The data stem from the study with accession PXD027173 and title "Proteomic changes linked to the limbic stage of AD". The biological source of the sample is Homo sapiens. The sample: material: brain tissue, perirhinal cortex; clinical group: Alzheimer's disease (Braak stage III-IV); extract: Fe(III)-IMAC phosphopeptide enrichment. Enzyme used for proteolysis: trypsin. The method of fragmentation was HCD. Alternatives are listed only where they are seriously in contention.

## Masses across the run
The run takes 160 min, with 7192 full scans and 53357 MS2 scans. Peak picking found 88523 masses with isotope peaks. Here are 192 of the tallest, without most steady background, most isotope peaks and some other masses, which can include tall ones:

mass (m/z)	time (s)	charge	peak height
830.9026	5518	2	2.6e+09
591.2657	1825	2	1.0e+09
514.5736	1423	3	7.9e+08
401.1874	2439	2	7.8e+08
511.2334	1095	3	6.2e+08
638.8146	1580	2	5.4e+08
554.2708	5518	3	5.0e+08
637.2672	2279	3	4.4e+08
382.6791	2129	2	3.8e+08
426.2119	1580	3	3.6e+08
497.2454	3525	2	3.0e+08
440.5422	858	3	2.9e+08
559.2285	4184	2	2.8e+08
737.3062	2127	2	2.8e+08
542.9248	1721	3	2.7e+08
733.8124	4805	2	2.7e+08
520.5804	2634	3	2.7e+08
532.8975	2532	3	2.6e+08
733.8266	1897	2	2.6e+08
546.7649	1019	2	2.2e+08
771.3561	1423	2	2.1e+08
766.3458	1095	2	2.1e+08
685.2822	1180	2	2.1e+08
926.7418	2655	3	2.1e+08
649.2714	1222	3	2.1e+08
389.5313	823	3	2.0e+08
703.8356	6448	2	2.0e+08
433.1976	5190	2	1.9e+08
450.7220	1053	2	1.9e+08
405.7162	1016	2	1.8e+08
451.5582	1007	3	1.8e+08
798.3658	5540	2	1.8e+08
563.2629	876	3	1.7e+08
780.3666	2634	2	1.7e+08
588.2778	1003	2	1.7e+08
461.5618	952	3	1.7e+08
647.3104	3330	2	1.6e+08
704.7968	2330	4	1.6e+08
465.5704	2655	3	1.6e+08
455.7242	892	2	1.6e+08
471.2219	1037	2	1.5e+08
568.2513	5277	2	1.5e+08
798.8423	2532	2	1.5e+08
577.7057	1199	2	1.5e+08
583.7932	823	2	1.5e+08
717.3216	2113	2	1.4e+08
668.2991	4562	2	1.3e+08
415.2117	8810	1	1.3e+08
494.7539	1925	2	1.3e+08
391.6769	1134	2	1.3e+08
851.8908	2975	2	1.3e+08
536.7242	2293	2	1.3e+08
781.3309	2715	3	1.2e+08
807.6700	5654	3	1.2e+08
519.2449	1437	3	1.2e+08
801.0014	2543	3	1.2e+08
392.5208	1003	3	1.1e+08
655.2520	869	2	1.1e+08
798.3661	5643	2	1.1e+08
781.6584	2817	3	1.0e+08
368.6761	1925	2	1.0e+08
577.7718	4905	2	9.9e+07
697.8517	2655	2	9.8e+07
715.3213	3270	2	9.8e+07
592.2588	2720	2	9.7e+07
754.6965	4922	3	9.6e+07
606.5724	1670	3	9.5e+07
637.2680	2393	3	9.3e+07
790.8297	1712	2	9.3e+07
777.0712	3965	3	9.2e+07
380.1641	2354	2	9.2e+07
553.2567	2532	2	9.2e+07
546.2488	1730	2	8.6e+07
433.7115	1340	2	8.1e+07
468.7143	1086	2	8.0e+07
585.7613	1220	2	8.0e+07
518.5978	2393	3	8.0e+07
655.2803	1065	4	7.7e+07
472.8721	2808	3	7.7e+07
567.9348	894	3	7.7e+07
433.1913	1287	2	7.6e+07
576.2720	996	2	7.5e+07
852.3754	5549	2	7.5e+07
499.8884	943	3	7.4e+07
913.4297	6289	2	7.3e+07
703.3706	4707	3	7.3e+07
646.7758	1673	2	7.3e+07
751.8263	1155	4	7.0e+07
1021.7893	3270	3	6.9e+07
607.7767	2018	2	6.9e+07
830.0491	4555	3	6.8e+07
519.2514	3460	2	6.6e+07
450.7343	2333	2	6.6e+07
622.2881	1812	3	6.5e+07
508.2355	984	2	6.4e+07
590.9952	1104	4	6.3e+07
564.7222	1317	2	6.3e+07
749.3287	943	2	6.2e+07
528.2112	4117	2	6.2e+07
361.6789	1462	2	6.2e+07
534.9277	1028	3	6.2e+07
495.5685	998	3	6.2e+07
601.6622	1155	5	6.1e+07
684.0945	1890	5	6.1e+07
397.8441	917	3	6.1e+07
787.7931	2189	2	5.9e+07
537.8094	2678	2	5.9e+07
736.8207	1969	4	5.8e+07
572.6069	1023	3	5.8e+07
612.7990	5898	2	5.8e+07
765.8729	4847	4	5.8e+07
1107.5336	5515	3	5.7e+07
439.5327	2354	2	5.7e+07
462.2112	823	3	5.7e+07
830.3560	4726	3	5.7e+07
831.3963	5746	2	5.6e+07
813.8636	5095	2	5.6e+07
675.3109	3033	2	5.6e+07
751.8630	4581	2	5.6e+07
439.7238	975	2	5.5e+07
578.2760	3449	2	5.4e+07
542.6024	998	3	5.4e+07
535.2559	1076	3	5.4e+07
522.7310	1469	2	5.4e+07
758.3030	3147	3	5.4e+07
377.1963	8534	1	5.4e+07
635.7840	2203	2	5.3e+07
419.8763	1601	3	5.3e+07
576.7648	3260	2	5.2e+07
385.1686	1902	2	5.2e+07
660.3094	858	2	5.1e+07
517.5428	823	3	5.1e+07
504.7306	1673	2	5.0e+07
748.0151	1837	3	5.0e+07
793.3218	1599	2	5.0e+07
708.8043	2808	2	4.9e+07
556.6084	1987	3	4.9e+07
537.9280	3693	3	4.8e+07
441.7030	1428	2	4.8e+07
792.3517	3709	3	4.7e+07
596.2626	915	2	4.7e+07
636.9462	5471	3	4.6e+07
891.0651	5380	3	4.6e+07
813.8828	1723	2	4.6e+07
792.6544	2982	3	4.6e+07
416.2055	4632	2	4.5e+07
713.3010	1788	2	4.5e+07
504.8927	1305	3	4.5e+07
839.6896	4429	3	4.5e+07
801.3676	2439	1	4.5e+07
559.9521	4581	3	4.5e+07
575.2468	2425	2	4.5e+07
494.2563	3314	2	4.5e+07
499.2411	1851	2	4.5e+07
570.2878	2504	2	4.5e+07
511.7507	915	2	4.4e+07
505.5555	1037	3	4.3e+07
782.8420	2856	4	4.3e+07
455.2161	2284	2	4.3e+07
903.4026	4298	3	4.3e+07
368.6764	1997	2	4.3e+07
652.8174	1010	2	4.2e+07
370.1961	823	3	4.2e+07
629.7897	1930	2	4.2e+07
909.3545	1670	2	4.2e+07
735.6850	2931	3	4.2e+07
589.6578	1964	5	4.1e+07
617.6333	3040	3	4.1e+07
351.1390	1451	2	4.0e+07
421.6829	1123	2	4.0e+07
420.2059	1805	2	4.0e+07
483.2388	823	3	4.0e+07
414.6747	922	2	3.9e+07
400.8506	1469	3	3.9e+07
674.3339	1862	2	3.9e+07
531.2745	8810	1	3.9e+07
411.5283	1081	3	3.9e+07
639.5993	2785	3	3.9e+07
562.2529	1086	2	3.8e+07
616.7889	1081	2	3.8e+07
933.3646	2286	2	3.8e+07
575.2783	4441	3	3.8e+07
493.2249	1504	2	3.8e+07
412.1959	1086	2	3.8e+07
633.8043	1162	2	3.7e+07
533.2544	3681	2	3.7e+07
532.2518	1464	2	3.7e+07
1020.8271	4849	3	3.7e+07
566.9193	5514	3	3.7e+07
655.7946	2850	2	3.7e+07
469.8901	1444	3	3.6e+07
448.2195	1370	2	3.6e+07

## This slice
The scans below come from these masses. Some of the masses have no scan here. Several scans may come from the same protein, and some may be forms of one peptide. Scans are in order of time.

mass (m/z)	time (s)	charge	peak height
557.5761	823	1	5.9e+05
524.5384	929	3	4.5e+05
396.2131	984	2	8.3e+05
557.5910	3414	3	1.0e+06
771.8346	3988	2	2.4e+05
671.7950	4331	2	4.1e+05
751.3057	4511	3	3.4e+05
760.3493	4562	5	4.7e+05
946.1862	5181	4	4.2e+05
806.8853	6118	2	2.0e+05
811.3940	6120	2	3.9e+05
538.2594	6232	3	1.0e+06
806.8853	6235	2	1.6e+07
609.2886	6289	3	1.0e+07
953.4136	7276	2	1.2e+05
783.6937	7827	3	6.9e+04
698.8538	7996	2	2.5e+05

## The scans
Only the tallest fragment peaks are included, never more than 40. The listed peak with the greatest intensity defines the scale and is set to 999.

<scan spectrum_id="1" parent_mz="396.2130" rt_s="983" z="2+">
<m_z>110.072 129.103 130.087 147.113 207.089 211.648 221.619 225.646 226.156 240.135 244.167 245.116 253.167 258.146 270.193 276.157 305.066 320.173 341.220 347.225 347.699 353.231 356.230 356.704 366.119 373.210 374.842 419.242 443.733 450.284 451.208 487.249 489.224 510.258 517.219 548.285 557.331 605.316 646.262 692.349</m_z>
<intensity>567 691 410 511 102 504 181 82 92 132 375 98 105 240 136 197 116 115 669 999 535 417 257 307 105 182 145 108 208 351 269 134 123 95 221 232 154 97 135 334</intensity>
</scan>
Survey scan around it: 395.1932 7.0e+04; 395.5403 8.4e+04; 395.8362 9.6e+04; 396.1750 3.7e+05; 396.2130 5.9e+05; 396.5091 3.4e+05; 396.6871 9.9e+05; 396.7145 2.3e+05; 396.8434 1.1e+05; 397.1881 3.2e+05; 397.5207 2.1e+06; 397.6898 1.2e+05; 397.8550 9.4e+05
Sequence: VSDLTEK
Reliability: favoured, 75%
Other candidates: VSETEVK (outside chance, 10%)
Peak identities, taking the likeliest candidate:
ion	m/z
y1-H2O+	129.103
y1+	147.113
y1-NH3+	130.087
y6+	692.349
y2-H2O+	258.146
y2+	276.157
y5+	605.316

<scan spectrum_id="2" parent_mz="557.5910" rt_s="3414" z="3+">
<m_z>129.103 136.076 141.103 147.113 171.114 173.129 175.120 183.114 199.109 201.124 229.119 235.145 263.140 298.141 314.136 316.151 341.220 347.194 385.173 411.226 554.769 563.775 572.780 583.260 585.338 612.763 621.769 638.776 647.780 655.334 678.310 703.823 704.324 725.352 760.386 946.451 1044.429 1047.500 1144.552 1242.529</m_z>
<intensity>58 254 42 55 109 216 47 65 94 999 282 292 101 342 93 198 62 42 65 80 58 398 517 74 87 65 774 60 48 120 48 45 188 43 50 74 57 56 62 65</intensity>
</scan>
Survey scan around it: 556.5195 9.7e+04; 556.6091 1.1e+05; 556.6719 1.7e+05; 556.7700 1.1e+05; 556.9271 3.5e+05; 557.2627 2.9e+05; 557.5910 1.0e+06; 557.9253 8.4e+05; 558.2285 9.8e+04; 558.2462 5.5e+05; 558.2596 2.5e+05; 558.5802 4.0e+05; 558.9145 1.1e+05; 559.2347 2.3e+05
Sequence: DLSIPTDAS[+79.9663]SEKAEK
Reliability: uncertain, 50%
Other candidates: DLSIPTDASS[+79.9663]EKAEK (uncertain, 50%)
From: Microtubule-associated protein 2 (MAP2, P11137)
Peak identities, taking the likeliest candidate:
ion	m/z
a2+	201.124
y11++	621.769
y11-H3PO4++	572.780
b3-H2O+	298.141
b2+	229.119
b3+	316.151
int PT-CO	171.114
int PT	199.109
int PTD	314.136
b4-H2O+	411.226
y9-H3PO4+	946.451
y11+	1242.529
y11-H2O++	612.763
int PTDA	385.173
y11-H3PO4+	1144.552
y1-H2O+	129.103
y9+	1044.429
y10-H3PO4+	1047.500
y1+	147.113
y7-H3PO4+	760.386
y12++	678.310
y3+	347.194

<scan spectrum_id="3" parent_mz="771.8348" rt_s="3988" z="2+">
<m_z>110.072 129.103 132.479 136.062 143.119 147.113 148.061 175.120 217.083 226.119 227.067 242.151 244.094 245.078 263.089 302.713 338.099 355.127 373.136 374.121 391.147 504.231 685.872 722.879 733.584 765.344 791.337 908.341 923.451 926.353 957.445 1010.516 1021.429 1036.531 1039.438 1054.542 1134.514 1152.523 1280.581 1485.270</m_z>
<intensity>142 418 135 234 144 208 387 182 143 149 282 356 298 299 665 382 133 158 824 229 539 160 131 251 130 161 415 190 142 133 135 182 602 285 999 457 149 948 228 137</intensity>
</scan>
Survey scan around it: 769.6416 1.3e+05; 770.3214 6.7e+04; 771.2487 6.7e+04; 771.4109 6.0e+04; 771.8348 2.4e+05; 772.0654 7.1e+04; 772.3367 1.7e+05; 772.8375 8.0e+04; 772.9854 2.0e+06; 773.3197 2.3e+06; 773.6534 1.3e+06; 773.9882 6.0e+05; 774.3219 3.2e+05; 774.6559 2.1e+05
Sequence: KETS[+79.9663]PESSLIQDE
Reliability: favoured, 75%
Other candidates: KET[+79.9663]SPESSLIQDE (outside chance, 5%); KETSPES[+79.9663]SLIQDE (outside chance, 5%)
From: Microtubule-associated protein 2 (MAP2, P11137)
Peak identities, taking the likeliest candidate:
ion	m/z
b9+	1039.438
b10+	1152.523
y3-H2O+	373.136
y2+	263.089
b9-H2O+	1021.429
y3+	391.147
b10-H3PO4+	1054.542
y1+	148.061
int IQ	242.151
y2-H2O+	245.078
int QD	244.094
y3-NH3+	374.121
b11+	1280.581
b8-H2O+	908.341
y4+	504.231
b10-H2O+	1134.514
int ES	217.083
b8+	926.353

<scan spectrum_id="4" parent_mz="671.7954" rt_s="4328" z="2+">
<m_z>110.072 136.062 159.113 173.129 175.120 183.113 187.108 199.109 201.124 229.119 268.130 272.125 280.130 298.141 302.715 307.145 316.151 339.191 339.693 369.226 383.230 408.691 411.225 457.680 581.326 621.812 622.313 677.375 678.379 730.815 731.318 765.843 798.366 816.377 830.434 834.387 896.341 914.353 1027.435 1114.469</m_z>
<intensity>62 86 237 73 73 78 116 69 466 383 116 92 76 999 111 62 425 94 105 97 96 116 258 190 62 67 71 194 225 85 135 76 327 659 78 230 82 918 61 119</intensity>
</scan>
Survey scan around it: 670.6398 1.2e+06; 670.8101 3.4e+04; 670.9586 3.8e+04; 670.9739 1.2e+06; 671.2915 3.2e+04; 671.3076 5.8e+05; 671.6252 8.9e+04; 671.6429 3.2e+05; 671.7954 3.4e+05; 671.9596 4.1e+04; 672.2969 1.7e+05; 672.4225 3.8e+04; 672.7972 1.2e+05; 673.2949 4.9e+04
Sequence: DLSIPTDASS[+79.9663]EK
Reliability: uncertain, 55%
Other candidates: DLSIPTDAS[+79.9663]SEK (outside chance, 30%)
From: Microtubule-associated protein 2 (MAP2, P11137)
Peak identities, taking the likeliest candidate:
ion	m/z
b3-H2O+	298.141
y8+	914.353
y8-H3PO4+	816.377
a2+	201.124
b3+	316.151
b2+	229.119
b4-H2O+	411.225
y8++	457.680
y10+	1114.469
y8-H3PO4++	408.691
y8-H2O+	896.341
int PT	199.109
y9+	1027.435

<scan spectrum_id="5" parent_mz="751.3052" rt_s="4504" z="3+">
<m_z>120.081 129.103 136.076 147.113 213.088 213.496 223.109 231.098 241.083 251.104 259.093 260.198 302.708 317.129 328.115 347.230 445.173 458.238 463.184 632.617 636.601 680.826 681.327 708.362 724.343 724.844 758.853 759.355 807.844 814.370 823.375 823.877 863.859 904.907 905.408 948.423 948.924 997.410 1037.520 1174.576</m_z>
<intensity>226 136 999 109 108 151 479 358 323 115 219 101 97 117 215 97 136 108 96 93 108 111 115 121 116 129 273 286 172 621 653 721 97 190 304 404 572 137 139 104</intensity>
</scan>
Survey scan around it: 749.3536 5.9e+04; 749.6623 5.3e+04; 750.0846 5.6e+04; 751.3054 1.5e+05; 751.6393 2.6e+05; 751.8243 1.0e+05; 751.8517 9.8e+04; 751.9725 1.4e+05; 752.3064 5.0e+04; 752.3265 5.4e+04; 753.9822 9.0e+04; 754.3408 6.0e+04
Sequence: EESYES[+79.9663]SGEHESLTMESLK
Reliability: probable, 95%
Other candidates: EESYESS[+79.9663]GEHESLTMESLK (outside chance, 5%)
From: Microtubule-associated protein 2 (MAP2, P11137)
Peak identities, taking the likeliest candidate:
ion	m/z
immonium Y	136.076
y15-H3PO4++ M+1	823.877
y15-H3PO4++	823.375
y17-H3PO4++ M+1	948.924
int SY-CO	223.109
y17-H3PO4++	948.423
a2+	231.098
b2-H2O+	241.083
y16-H3PO4++ M+1	905.408
y14-H3PO4++ M+1	759.355
y14-H3PO4++	758.853
b2+	259.093
b3-H2O+	328.115
y16-H3PO4++	904.907
y14++	807.844
y9+	1037.520
y17++	997.410
y1-H2O+	129.103
y13++ M+1	724.844
y6+	708.362
y13++	724.343
int SY	251.104
y12++ M+1	681.327
y12++	680.826
y1+	147.113
y10+	1174.576
y2+	260.198
y3+	347.230
y15-NH3++	863.859

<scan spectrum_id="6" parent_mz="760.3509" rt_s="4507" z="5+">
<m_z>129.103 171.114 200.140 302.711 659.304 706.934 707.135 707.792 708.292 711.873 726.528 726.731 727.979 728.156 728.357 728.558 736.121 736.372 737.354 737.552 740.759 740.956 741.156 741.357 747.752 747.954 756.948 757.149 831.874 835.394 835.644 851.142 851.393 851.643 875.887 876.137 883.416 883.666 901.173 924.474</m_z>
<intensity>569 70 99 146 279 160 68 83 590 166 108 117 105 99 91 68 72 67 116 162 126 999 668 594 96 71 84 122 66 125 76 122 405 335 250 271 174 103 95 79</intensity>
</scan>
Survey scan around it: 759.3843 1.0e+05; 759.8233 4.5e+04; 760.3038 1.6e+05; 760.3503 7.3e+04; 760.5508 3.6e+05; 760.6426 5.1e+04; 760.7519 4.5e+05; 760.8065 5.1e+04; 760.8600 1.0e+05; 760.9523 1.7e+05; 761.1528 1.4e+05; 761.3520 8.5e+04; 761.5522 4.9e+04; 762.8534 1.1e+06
Sequence: VAKPDLVHQEAVDKEESY[+79.9663]ESSGEHESLTM[+15.9949]ESLK
Reliability: outside chance, 10%
Other candidates: VAKPDLVHQEAVDKEES[+79.9663]YESSGEHESLTM[+15.9949]ESLK (outside chance, 10%); VAKPDLVHQEAVDKEESYES[+79.9663]SGEHESLTM[+15.9949]ESLK (outside chance, 10%); VAKPDLVHQEAVDKEESYESS[+79.9663]GEHESLTM[+15.9949]ESLK (outside chance, 10%)
From: Microtubule-associated protein 2 (MAP2, P11137), if the peptide is right
Peak identities, taking the likeliest candidate:
ion	m/z
y1-H2O+	129.103
precursor-H3PO4^5	740.759
precursor-NH3^5 M+1	757.149
precursor-NH3^5	756.948
y8+	924.474
b2+	171.114
y15-NH3++	831.874

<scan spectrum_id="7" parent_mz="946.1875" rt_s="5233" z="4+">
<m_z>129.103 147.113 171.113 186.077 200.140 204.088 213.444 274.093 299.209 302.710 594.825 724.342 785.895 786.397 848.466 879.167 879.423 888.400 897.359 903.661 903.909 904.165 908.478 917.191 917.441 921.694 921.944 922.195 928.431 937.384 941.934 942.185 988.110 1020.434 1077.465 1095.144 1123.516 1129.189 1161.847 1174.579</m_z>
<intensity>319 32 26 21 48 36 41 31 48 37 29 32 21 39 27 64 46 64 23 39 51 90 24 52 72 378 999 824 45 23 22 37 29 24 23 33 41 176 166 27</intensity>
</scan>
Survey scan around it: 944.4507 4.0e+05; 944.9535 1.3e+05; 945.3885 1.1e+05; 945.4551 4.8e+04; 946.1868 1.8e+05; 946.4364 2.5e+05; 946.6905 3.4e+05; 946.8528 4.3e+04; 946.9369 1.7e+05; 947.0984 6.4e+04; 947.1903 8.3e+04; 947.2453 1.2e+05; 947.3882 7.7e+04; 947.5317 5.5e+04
Sequence: VAKPDLVHQEAVDKEES[+79.9663]YESSGEHESLTMESLK
Reliability: uncertain, 40%
Other candidates: VAKPDLVHQEAVDKEESYES[+79.9663]SGEHESLTMESLK (uncertain, 40%); VAKPDLVHQEAVDKEESYESS[+79.9663]GEHESLTMESLK (outside chance, 5%)
From: Microtubule-associated protein 2 (MAP2, P11137)
Peak identities, taking the likeliest candidate:
ion	m/z
precursor-H3PO4++++ M+1	921.944
precursor-H3PO4++++ M+2	922.195
precursor-H3PO4++++	921.694
y1-H2O+	129.103
y30+++	1161.847
y31++++ M+2	904.165
y31++++ M+1	903.909
b3+	299.209
y31++++	903.661
precursor-NH3++++ M+1	942.185
y13++	724.342
y1+	147.113
b11++	594.825
y10+	1174.579
b2+	171.113
y8+	908.478
y26+++	1020.434
y19-H3PO4++	1077.465
precursor-NH3++++	941.934

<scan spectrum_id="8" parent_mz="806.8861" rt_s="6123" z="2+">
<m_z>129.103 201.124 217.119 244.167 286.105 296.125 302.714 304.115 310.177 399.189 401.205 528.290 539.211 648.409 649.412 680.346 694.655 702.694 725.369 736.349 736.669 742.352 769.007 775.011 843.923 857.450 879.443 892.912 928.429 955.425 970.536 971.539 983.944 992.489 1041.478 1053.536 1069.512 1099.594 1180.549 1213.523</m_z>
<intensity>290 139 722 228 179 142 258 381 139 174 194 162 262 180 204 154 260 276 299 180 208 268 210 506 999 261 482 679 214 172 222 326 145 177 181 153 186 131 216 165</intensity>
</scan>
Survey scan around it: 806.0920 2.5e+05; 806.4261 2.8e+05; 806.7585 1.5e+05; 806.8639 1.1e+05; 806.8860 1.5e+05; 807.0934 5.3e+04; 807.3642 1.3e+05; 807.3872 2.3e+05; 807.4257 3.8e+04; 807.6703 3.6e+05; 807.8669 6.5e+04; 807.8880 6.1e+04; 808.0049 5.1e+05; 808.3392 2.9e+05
Sequence: SDTLQITDLGVS[+79.9663]GAR
Reliability: favoured, 80%
Other candidates: SDTLQIT[+79.9663]DLGVSGAR (outside chance, 10%)
From: Microtubule-associated protein 2 (MAP2, P11137)
Peak identities, taking the likeliest candidate:
ion	m/z
b3+	304.115
b7-NH3+	742.352
y9-H3PO4+	857.450
y10-H3PO4+	970.536
b3-H2O+	286.105
b4-H2O+	399.189
y9+	955.425
y6-H3PO4+	528.290

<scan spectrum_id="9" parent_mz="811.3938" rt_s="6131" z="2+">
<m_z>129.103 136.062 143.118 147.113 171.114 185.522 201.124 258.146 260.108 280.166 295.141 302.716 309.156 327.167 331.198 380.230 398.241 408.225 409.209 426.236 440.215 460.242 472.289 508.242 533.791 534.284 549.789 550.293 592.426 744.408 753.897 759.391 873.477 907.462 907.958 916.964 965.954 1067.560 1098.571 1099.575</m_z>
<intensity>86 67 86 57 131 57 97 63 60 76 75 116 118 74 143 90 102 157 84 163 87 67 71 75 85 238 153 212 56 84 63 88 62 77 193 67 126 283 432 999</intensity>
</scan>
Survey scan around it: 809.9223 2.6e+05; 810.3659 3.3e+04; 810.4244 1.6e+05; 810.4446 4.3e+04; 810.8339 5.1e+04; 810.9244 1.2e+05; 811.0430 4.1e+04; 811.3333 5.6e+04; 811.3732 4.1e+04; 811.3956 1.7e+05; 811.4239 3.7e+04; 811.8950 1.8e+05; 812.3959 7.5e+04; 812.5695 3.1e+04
Sequence: GLSS[+79.9663]VPEIAEVEPSK
Reliability: probable, 90%
Other candidates: GLS[+79.9663]SVPEIAEVEPSK (outside chance, 5%)
From: Microtubule-associated protein 2 (MAP2, P11137)
Peak identities, taking the likeliest candidate:
ion	m/z
y10+	1098.571
b5-H3PO4+	426.236
y10++	549.789
y3+	331.198
b2+	171.114
y7+	759.391
a2+	143.118
y1-H2O+	129.103
b4-H3PO4+	327.167
y4+	460.242
b3+	258.146
y1+	147.113

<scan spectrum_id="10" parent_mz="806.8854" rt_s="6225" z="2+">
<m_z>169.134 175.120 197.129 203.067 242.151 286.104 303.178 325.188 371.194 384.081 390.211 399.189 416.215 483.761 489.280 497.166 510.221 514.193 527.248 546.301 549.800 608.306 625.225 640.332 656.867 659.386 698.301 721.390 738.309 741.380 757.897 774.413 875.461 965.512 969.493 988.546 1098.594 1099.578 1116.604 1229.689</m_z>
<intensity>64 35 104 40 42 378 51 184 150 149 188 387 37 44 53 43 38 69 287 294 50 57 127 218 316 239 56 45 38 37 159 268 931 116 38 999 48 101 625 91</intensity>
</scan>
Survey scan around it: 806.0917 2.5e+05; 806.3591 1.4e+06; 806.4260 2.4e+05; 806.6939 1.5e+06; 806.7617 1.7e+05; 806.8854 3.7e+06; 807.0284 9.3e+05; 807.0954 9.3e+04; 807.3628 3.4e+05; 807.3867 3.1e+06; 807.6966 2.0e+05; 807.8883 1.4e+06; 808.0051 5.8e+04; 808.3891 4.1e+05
Sequence: SDT[+79.9663]LQITDLGVSGAR
Reliability: probable, 85%
Other candidates: S[+79.9663]DTLQITDLGVSGAR (outside chance, 10%)
From: Microtubule-associated protein 2 (MAP2, P11137)
Peak identities, taking the likeliest candidate:
ion	m/z
y10+	988.546
y9+	875.461
y11+	1116.604
b4-H3PO4+	399.189
b3-H3PO4+	286.104
y13-H3PO4++	656.867
y6+	546.301
b5-H3PO4+	527.248
y8+	774.413
y7+	659.386
b6-H3PO4+	640.332
y4+	390.211
precursor-H3PO4++	757.897
b3+	384.081
b5+	625.225
y11-NH3+	1099.578
y12+	1229.689
y5+	489.280
y3+	303.178
y11-H2O++	549.800
y11-H2O+	1098.594
b4+	497.166
int LQ	242.151
b2+	203.067
b6+	738.309
b9-H3PO4+	969.493
b7-H3PO4+	741.380
y1+	175.120

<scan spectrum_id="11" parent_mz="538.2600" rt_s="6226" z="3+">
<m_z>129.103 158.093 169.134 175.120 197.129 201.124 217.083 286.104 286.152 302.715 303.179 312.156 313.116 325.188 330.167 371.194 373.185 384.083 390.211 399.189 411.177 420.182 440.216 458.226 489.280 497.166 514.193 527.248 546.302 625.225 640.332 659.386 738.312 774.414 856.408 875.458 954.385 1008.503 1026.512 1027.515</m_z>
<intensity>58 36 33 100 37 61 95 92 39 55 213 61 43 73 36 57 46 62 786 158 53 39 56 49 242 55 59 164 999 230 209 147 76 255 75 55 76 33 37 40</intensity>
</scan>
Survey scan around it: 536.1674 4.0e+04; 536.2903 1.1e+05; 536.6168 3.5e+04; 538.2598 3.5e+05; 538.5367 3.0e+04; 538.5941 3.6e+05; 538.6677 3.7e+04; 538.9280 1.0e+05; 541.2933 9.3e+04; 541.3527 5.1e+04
The same neutral mass as scan 10, at another charge and at about the same time. A modification may sit on another residue here, which would move the fragments between the two sites. Recurring here: that scan's y1+, y3+, y4+, y5+, y6+, y7+, y8+ and y9+.
Sequence: S[+79.9663]DTLQITDLGVSGAR
Reliability: probable, 85%
Other candidates: SDT[+79.9663]LQITDLGVSGAR (outside chance, 15%)
From: Microtubule-associated protein 2 (MAP2, P11137)
Peak identities, taking the likeliest candidate:
ion	m/z
y6+	546.302
y4+	390.211
y8+	774.414
y5+	489.280
b5+	625.225
y3+	303.179
b6-H3PO4+	640.332
b5-H3PO4+	527.248
b4-H3PO4+	399.189
y7+	659.386
y1+	175.120
int DT	217.083
b3-H3PO4+	286.104
b6+	738.312
b8+	954.385
b8-H3PO4+	856.408
b3+	384.083
int DTL-H2O	312.156
y9+	875.458
b4+	497.166
int DTLQ	458.226
y4-NH3+	373.185
b10-H3PO4+ M+1	1027.515
y3-NH3+	286.152
b10-H3PO4+	1026.512
y1-NH3+	158.093
int DTL	330.167

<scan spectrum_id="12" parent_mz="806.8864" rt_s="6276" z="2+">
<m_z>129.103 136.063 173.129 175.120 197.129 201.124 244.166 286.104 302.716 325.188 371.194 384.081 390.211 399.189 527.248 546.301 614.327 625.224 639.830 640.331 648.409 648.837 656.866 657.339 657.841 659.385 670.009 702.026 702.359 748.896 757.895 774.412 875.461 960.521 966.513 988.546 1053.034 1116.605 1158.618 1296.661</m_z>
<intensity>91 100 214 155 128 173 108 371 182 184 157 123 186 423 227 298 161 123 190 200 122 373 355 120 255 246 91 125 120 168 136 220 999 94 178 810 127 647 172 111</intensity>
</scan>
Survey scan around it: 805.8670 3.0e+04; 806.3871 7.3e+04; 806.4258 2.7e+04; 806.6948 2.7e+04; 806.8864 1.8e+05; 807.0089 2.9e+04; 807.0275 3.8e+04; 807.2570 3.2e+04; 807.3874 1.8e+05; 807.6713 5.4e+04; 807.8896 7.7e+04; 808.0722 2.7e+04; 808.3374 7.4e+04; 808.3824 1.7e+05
Same neutral mass as scan 11, in a different charge state. A modification may sit on another residue here, which would move the fragments between the two sites. Recurring here: that scan's b3+, b5+, y1+, y4+, y6+, y7+, y8+ and y9+.
Sequence: SDT[+79.9663]LQITDLGVSGAR
Reliability: uncertain, 60%
Other candidates: S[+79.9663]DTLQITDLGVSGAR (outside chance, 35%)
From: Microtubule-associated protein 2 (MAP2, P11137)
Peak identities, taking the likeliest candidate:
ion	m/z
y9+	875.461
y10+	988.546
y11+	1116.605
b4-H3PO4+	399.189
b3-H3PO4+	286.104
y13-H3PO4++	656.866
y6+	546.301
y7+	659.385
b5-H3PO4+	527.248
y8+	774.412
b6-H3PO4+	640.331
y4+	390.211
y1+	175.120
precursor-H3PO4++	757.895
b5+	625.224
b3+	384.081

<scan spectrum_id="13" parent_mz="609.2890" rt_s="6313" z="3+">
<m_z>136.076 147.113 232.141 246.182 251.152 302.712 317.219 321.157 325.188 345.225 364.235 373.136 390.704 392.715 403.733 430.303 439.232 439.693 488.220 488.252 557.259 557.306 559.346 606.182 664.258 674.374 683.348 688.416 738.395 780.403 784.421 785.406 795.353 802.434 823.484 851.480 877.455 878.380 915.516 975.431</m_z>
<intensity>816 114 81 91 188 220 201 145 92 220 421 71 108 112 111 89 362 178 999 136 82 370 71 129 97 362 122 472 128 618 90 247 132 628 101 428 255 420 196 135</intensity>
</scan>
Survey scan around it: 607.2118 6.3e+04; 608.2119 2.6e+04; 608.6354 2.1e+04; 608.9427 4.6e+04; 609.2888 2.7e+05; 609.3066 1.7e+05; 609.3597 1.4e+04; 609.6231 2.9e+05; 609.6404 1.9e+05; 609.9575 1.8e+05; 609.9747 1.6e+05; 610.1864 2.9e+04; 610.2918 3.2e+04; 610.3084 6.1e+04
Sequence: ETS[+79.9663]PESSLIQDEIAVK
Reliability: favoured, 80%
Other candidates: ET[+79.9663]SPESSLIQDEIAVK (outside chance, 10%); ETSPESS[+79.9663]LIQDEIAVK (outside chance, 5%)
From: Microtubule-associated protein 2 (MAP2, P11137)
Peak identities, taking the likeliest candidate:
ion	m/z
y7+	802.434
y6+	674.374
y7-NH3+	785.406
y3+	317.219
y8+	915.516
b5-H2O+	606.182
y1+	147.113
y7-H2O++	392.715
y2+	246.182
y7-H2O+	784.421
y4+	430.303
int QDE	373.136
y5+	559.346

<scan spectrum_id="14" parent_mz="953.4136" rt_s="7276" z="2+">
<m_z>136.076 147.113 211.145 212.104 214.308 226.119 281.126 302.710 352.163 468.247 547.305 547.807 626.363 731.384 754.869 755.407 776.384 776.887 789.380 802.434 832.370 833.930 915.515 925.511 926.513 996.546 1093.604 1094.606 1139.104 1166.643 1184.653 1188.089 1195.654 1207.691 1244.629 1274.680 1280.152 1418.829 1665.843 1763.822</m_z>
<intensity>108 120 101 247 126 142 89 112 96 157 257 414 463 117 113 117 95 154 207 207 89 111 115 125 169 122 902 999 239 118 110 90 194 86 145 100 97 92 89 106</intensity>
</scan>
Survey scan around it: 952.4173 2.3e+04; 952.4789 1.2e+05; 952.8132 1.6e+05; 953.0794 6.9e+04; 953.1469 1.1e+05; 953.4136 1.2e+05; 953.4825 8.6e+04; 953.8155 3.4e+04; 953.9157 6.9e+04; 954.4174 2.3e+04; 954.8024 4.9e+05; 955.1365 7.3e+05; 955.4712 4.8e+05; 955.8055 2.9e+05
Sequence: ETS[+79.9663]PESS[+79.9663]LIQDEIAVK
Reliability: uncertain, 55%
Other candidates: ETS[+79.9663]PES[+79.9663]SLIQDEIAVK (outside chance, 35%)
From: Microtubule-associated protein 2 (MAP2, P11137)
Peak identities, taking the likeliest candidate:
ion	m/z
y14-H3PO4++	789.380
y7+	802.434
y1+	147.113
y8+	915.515
y13++	754.869
y11-H3PO4+	1184.653

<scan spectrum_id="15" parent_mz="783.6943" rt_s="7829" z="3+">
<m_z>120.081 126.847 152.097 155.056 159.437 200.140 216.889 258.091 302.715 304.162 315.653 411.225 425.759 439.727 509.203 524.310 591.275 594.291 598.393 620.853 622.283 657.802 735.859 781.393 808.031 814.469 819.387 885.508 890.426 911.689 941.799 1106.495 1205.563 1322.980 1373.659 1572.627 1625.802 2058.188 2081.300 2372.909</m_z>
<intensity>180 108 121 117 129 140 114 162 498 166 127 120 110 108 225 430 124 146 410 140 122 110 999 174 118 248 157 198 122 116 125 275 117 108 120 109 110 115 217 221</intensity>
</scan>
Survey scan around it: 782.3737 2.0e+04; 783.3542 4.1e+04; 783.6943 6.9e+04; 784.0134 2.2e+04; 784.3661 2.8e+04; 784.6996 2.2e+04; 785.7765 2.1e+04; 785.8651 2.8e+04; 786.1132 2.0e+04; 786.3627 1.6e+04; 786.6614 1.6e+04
Sequence: LS[+79.9663]VEIPC[+57.0215]PPAVSEADLATDER
Reliability: secure, 99%
From: Microtubule-associated protein 2 (MAP2, P11137)
Peak identities:
ion	m/z
y14++	735.859
b5-H3PO4+	524.310
y10+	1106.495
b4+	509.203
b7-H3PO4+	781.393
y2+	304.162
int PC[+57.0215]	258.091
y7+	819.387
a5+	594.291
y5+	591.275
y8+	890.426
b5+	622.283
y13+	1373.659
b4-H3PO4+	411.225
y11+	1205.563

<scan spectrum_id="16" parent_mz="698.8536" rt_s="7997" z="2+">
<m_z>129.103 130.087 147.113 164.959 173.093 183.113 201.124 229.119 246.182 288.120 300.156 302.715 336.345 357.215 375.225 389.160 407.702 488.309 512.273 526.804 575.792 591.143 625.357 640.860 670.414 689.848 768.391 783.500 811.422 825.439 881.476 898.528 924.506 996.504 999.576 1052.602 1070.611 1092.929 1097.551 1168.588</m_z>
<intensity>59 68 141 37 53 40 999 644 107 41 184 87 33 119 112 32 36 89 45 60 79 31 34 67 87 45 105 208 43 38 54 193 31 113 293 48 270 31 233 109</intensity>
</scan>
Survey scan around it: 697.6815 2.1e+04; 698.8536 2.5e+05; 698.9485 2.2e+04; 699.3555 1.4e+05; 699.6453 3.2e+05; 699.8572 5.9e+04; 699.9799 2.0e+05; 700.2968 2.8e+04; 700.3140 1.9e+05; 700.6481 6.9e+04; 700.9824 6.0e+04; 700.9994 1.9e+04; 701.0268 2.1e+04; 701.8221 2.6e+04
Sequence: DLATDLS[+79.9663]LIEVK
Reliability: secure, 99%
From: Microtubule-associated protein 2 (MAP2, P11137)
Peak identities:
ion	m/z
a2+	201.124
b2+	229.119
y9-H3PO4+	999.576
y10-H3PO4+	1070.611
y9+	1097.551
y7-H3PO4+	783.500
y8-H3PO4+	898.528
b3+	300.156
y1+	147.113
y3-H2O+	357.215
y8+	996.504
y3+	375.225
y10+	1168.588
y2+	246.182
y6+	768.391
y4+	488.309
y6-H3PO4+	670.414
y10-H2O++	575.792
y1-NH3+	130.087
y1-H2O+	129.103
y7+	881.476
int AT	173.093
precursor-H2O++	689.848
b8-H3PO4+	811.422
int ATD	288.120
b9-H3PO4+	924.506

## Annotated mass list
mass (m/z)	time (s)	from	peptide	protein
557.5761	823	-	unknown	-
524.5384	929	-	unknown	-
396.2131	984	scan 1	VSDLTEK (uncertain)	-
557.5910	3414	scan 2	DLSIPTDAS[+79.9663]SEKAEK (site uncertain)	MAP2
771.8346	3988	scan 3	KETS[+79.9663]PESSLIQDE (site uncertain)	MAP2
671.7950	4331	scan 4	DLSIPTDASS[+79.9663]EK (site uncertain)	MAP2
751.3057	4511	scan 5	EESYES[+79.9663]SGEHESLTMESLK (site uncertain)	MAP2
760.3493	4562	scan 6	VAKPDLVHQEAVDKEESY[+79.9663]ESSGEHESLTM[+15.9949]ESLK (only a guess)	MAP2, if the peptide is right
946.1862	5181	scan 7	VAKPDLVHQEAVDKEES[+79.9663]YESSGEHESLTMESLK (site uncertain)	MAP2
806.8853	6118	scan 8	SDTLQITDLGVS[+79.9663]GAR (site uncertain)	MAP2
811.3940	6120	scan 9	GLSS[+79.9663]VPEIAEVEPSK (site uncertain)	MAP2
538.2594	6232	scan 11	S[+79.9663]DTLQITDLGVSGAR (site uncertain)	MAP2
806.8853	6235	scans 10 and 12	SDT[+79.9663]LQITDLGVSGAR (site uncertain)	MAP2
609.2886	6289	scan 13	ETS[+79.9663]PESSLIQDEIAVK (site uncertain)	MAP2
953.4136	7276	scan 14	ETS[+79.9663]PESS[+79.9663]LIQDEIAVK (site uncertain)	MAP2
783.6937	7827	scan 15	LS[+79.9663]VEIPC[+57.0215]PPAVSEADLATDER	MAP2
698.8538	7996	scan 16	DLATDLS[+79.9663]LIEVK	MAP2

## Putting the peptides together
- Scans 2, 3, 4, 5, 7, 8, 9, 10, 11, 12, 13, 14, 15 and 16: 10 peptides of Microtubule-associated protein 2 (MAP2, P11137). These scans cover residues 907-918, 1003-1032, 1114-1146, 1152-1189 and 1252-1266 of its 1827 residues. Scan 6 may belong here too.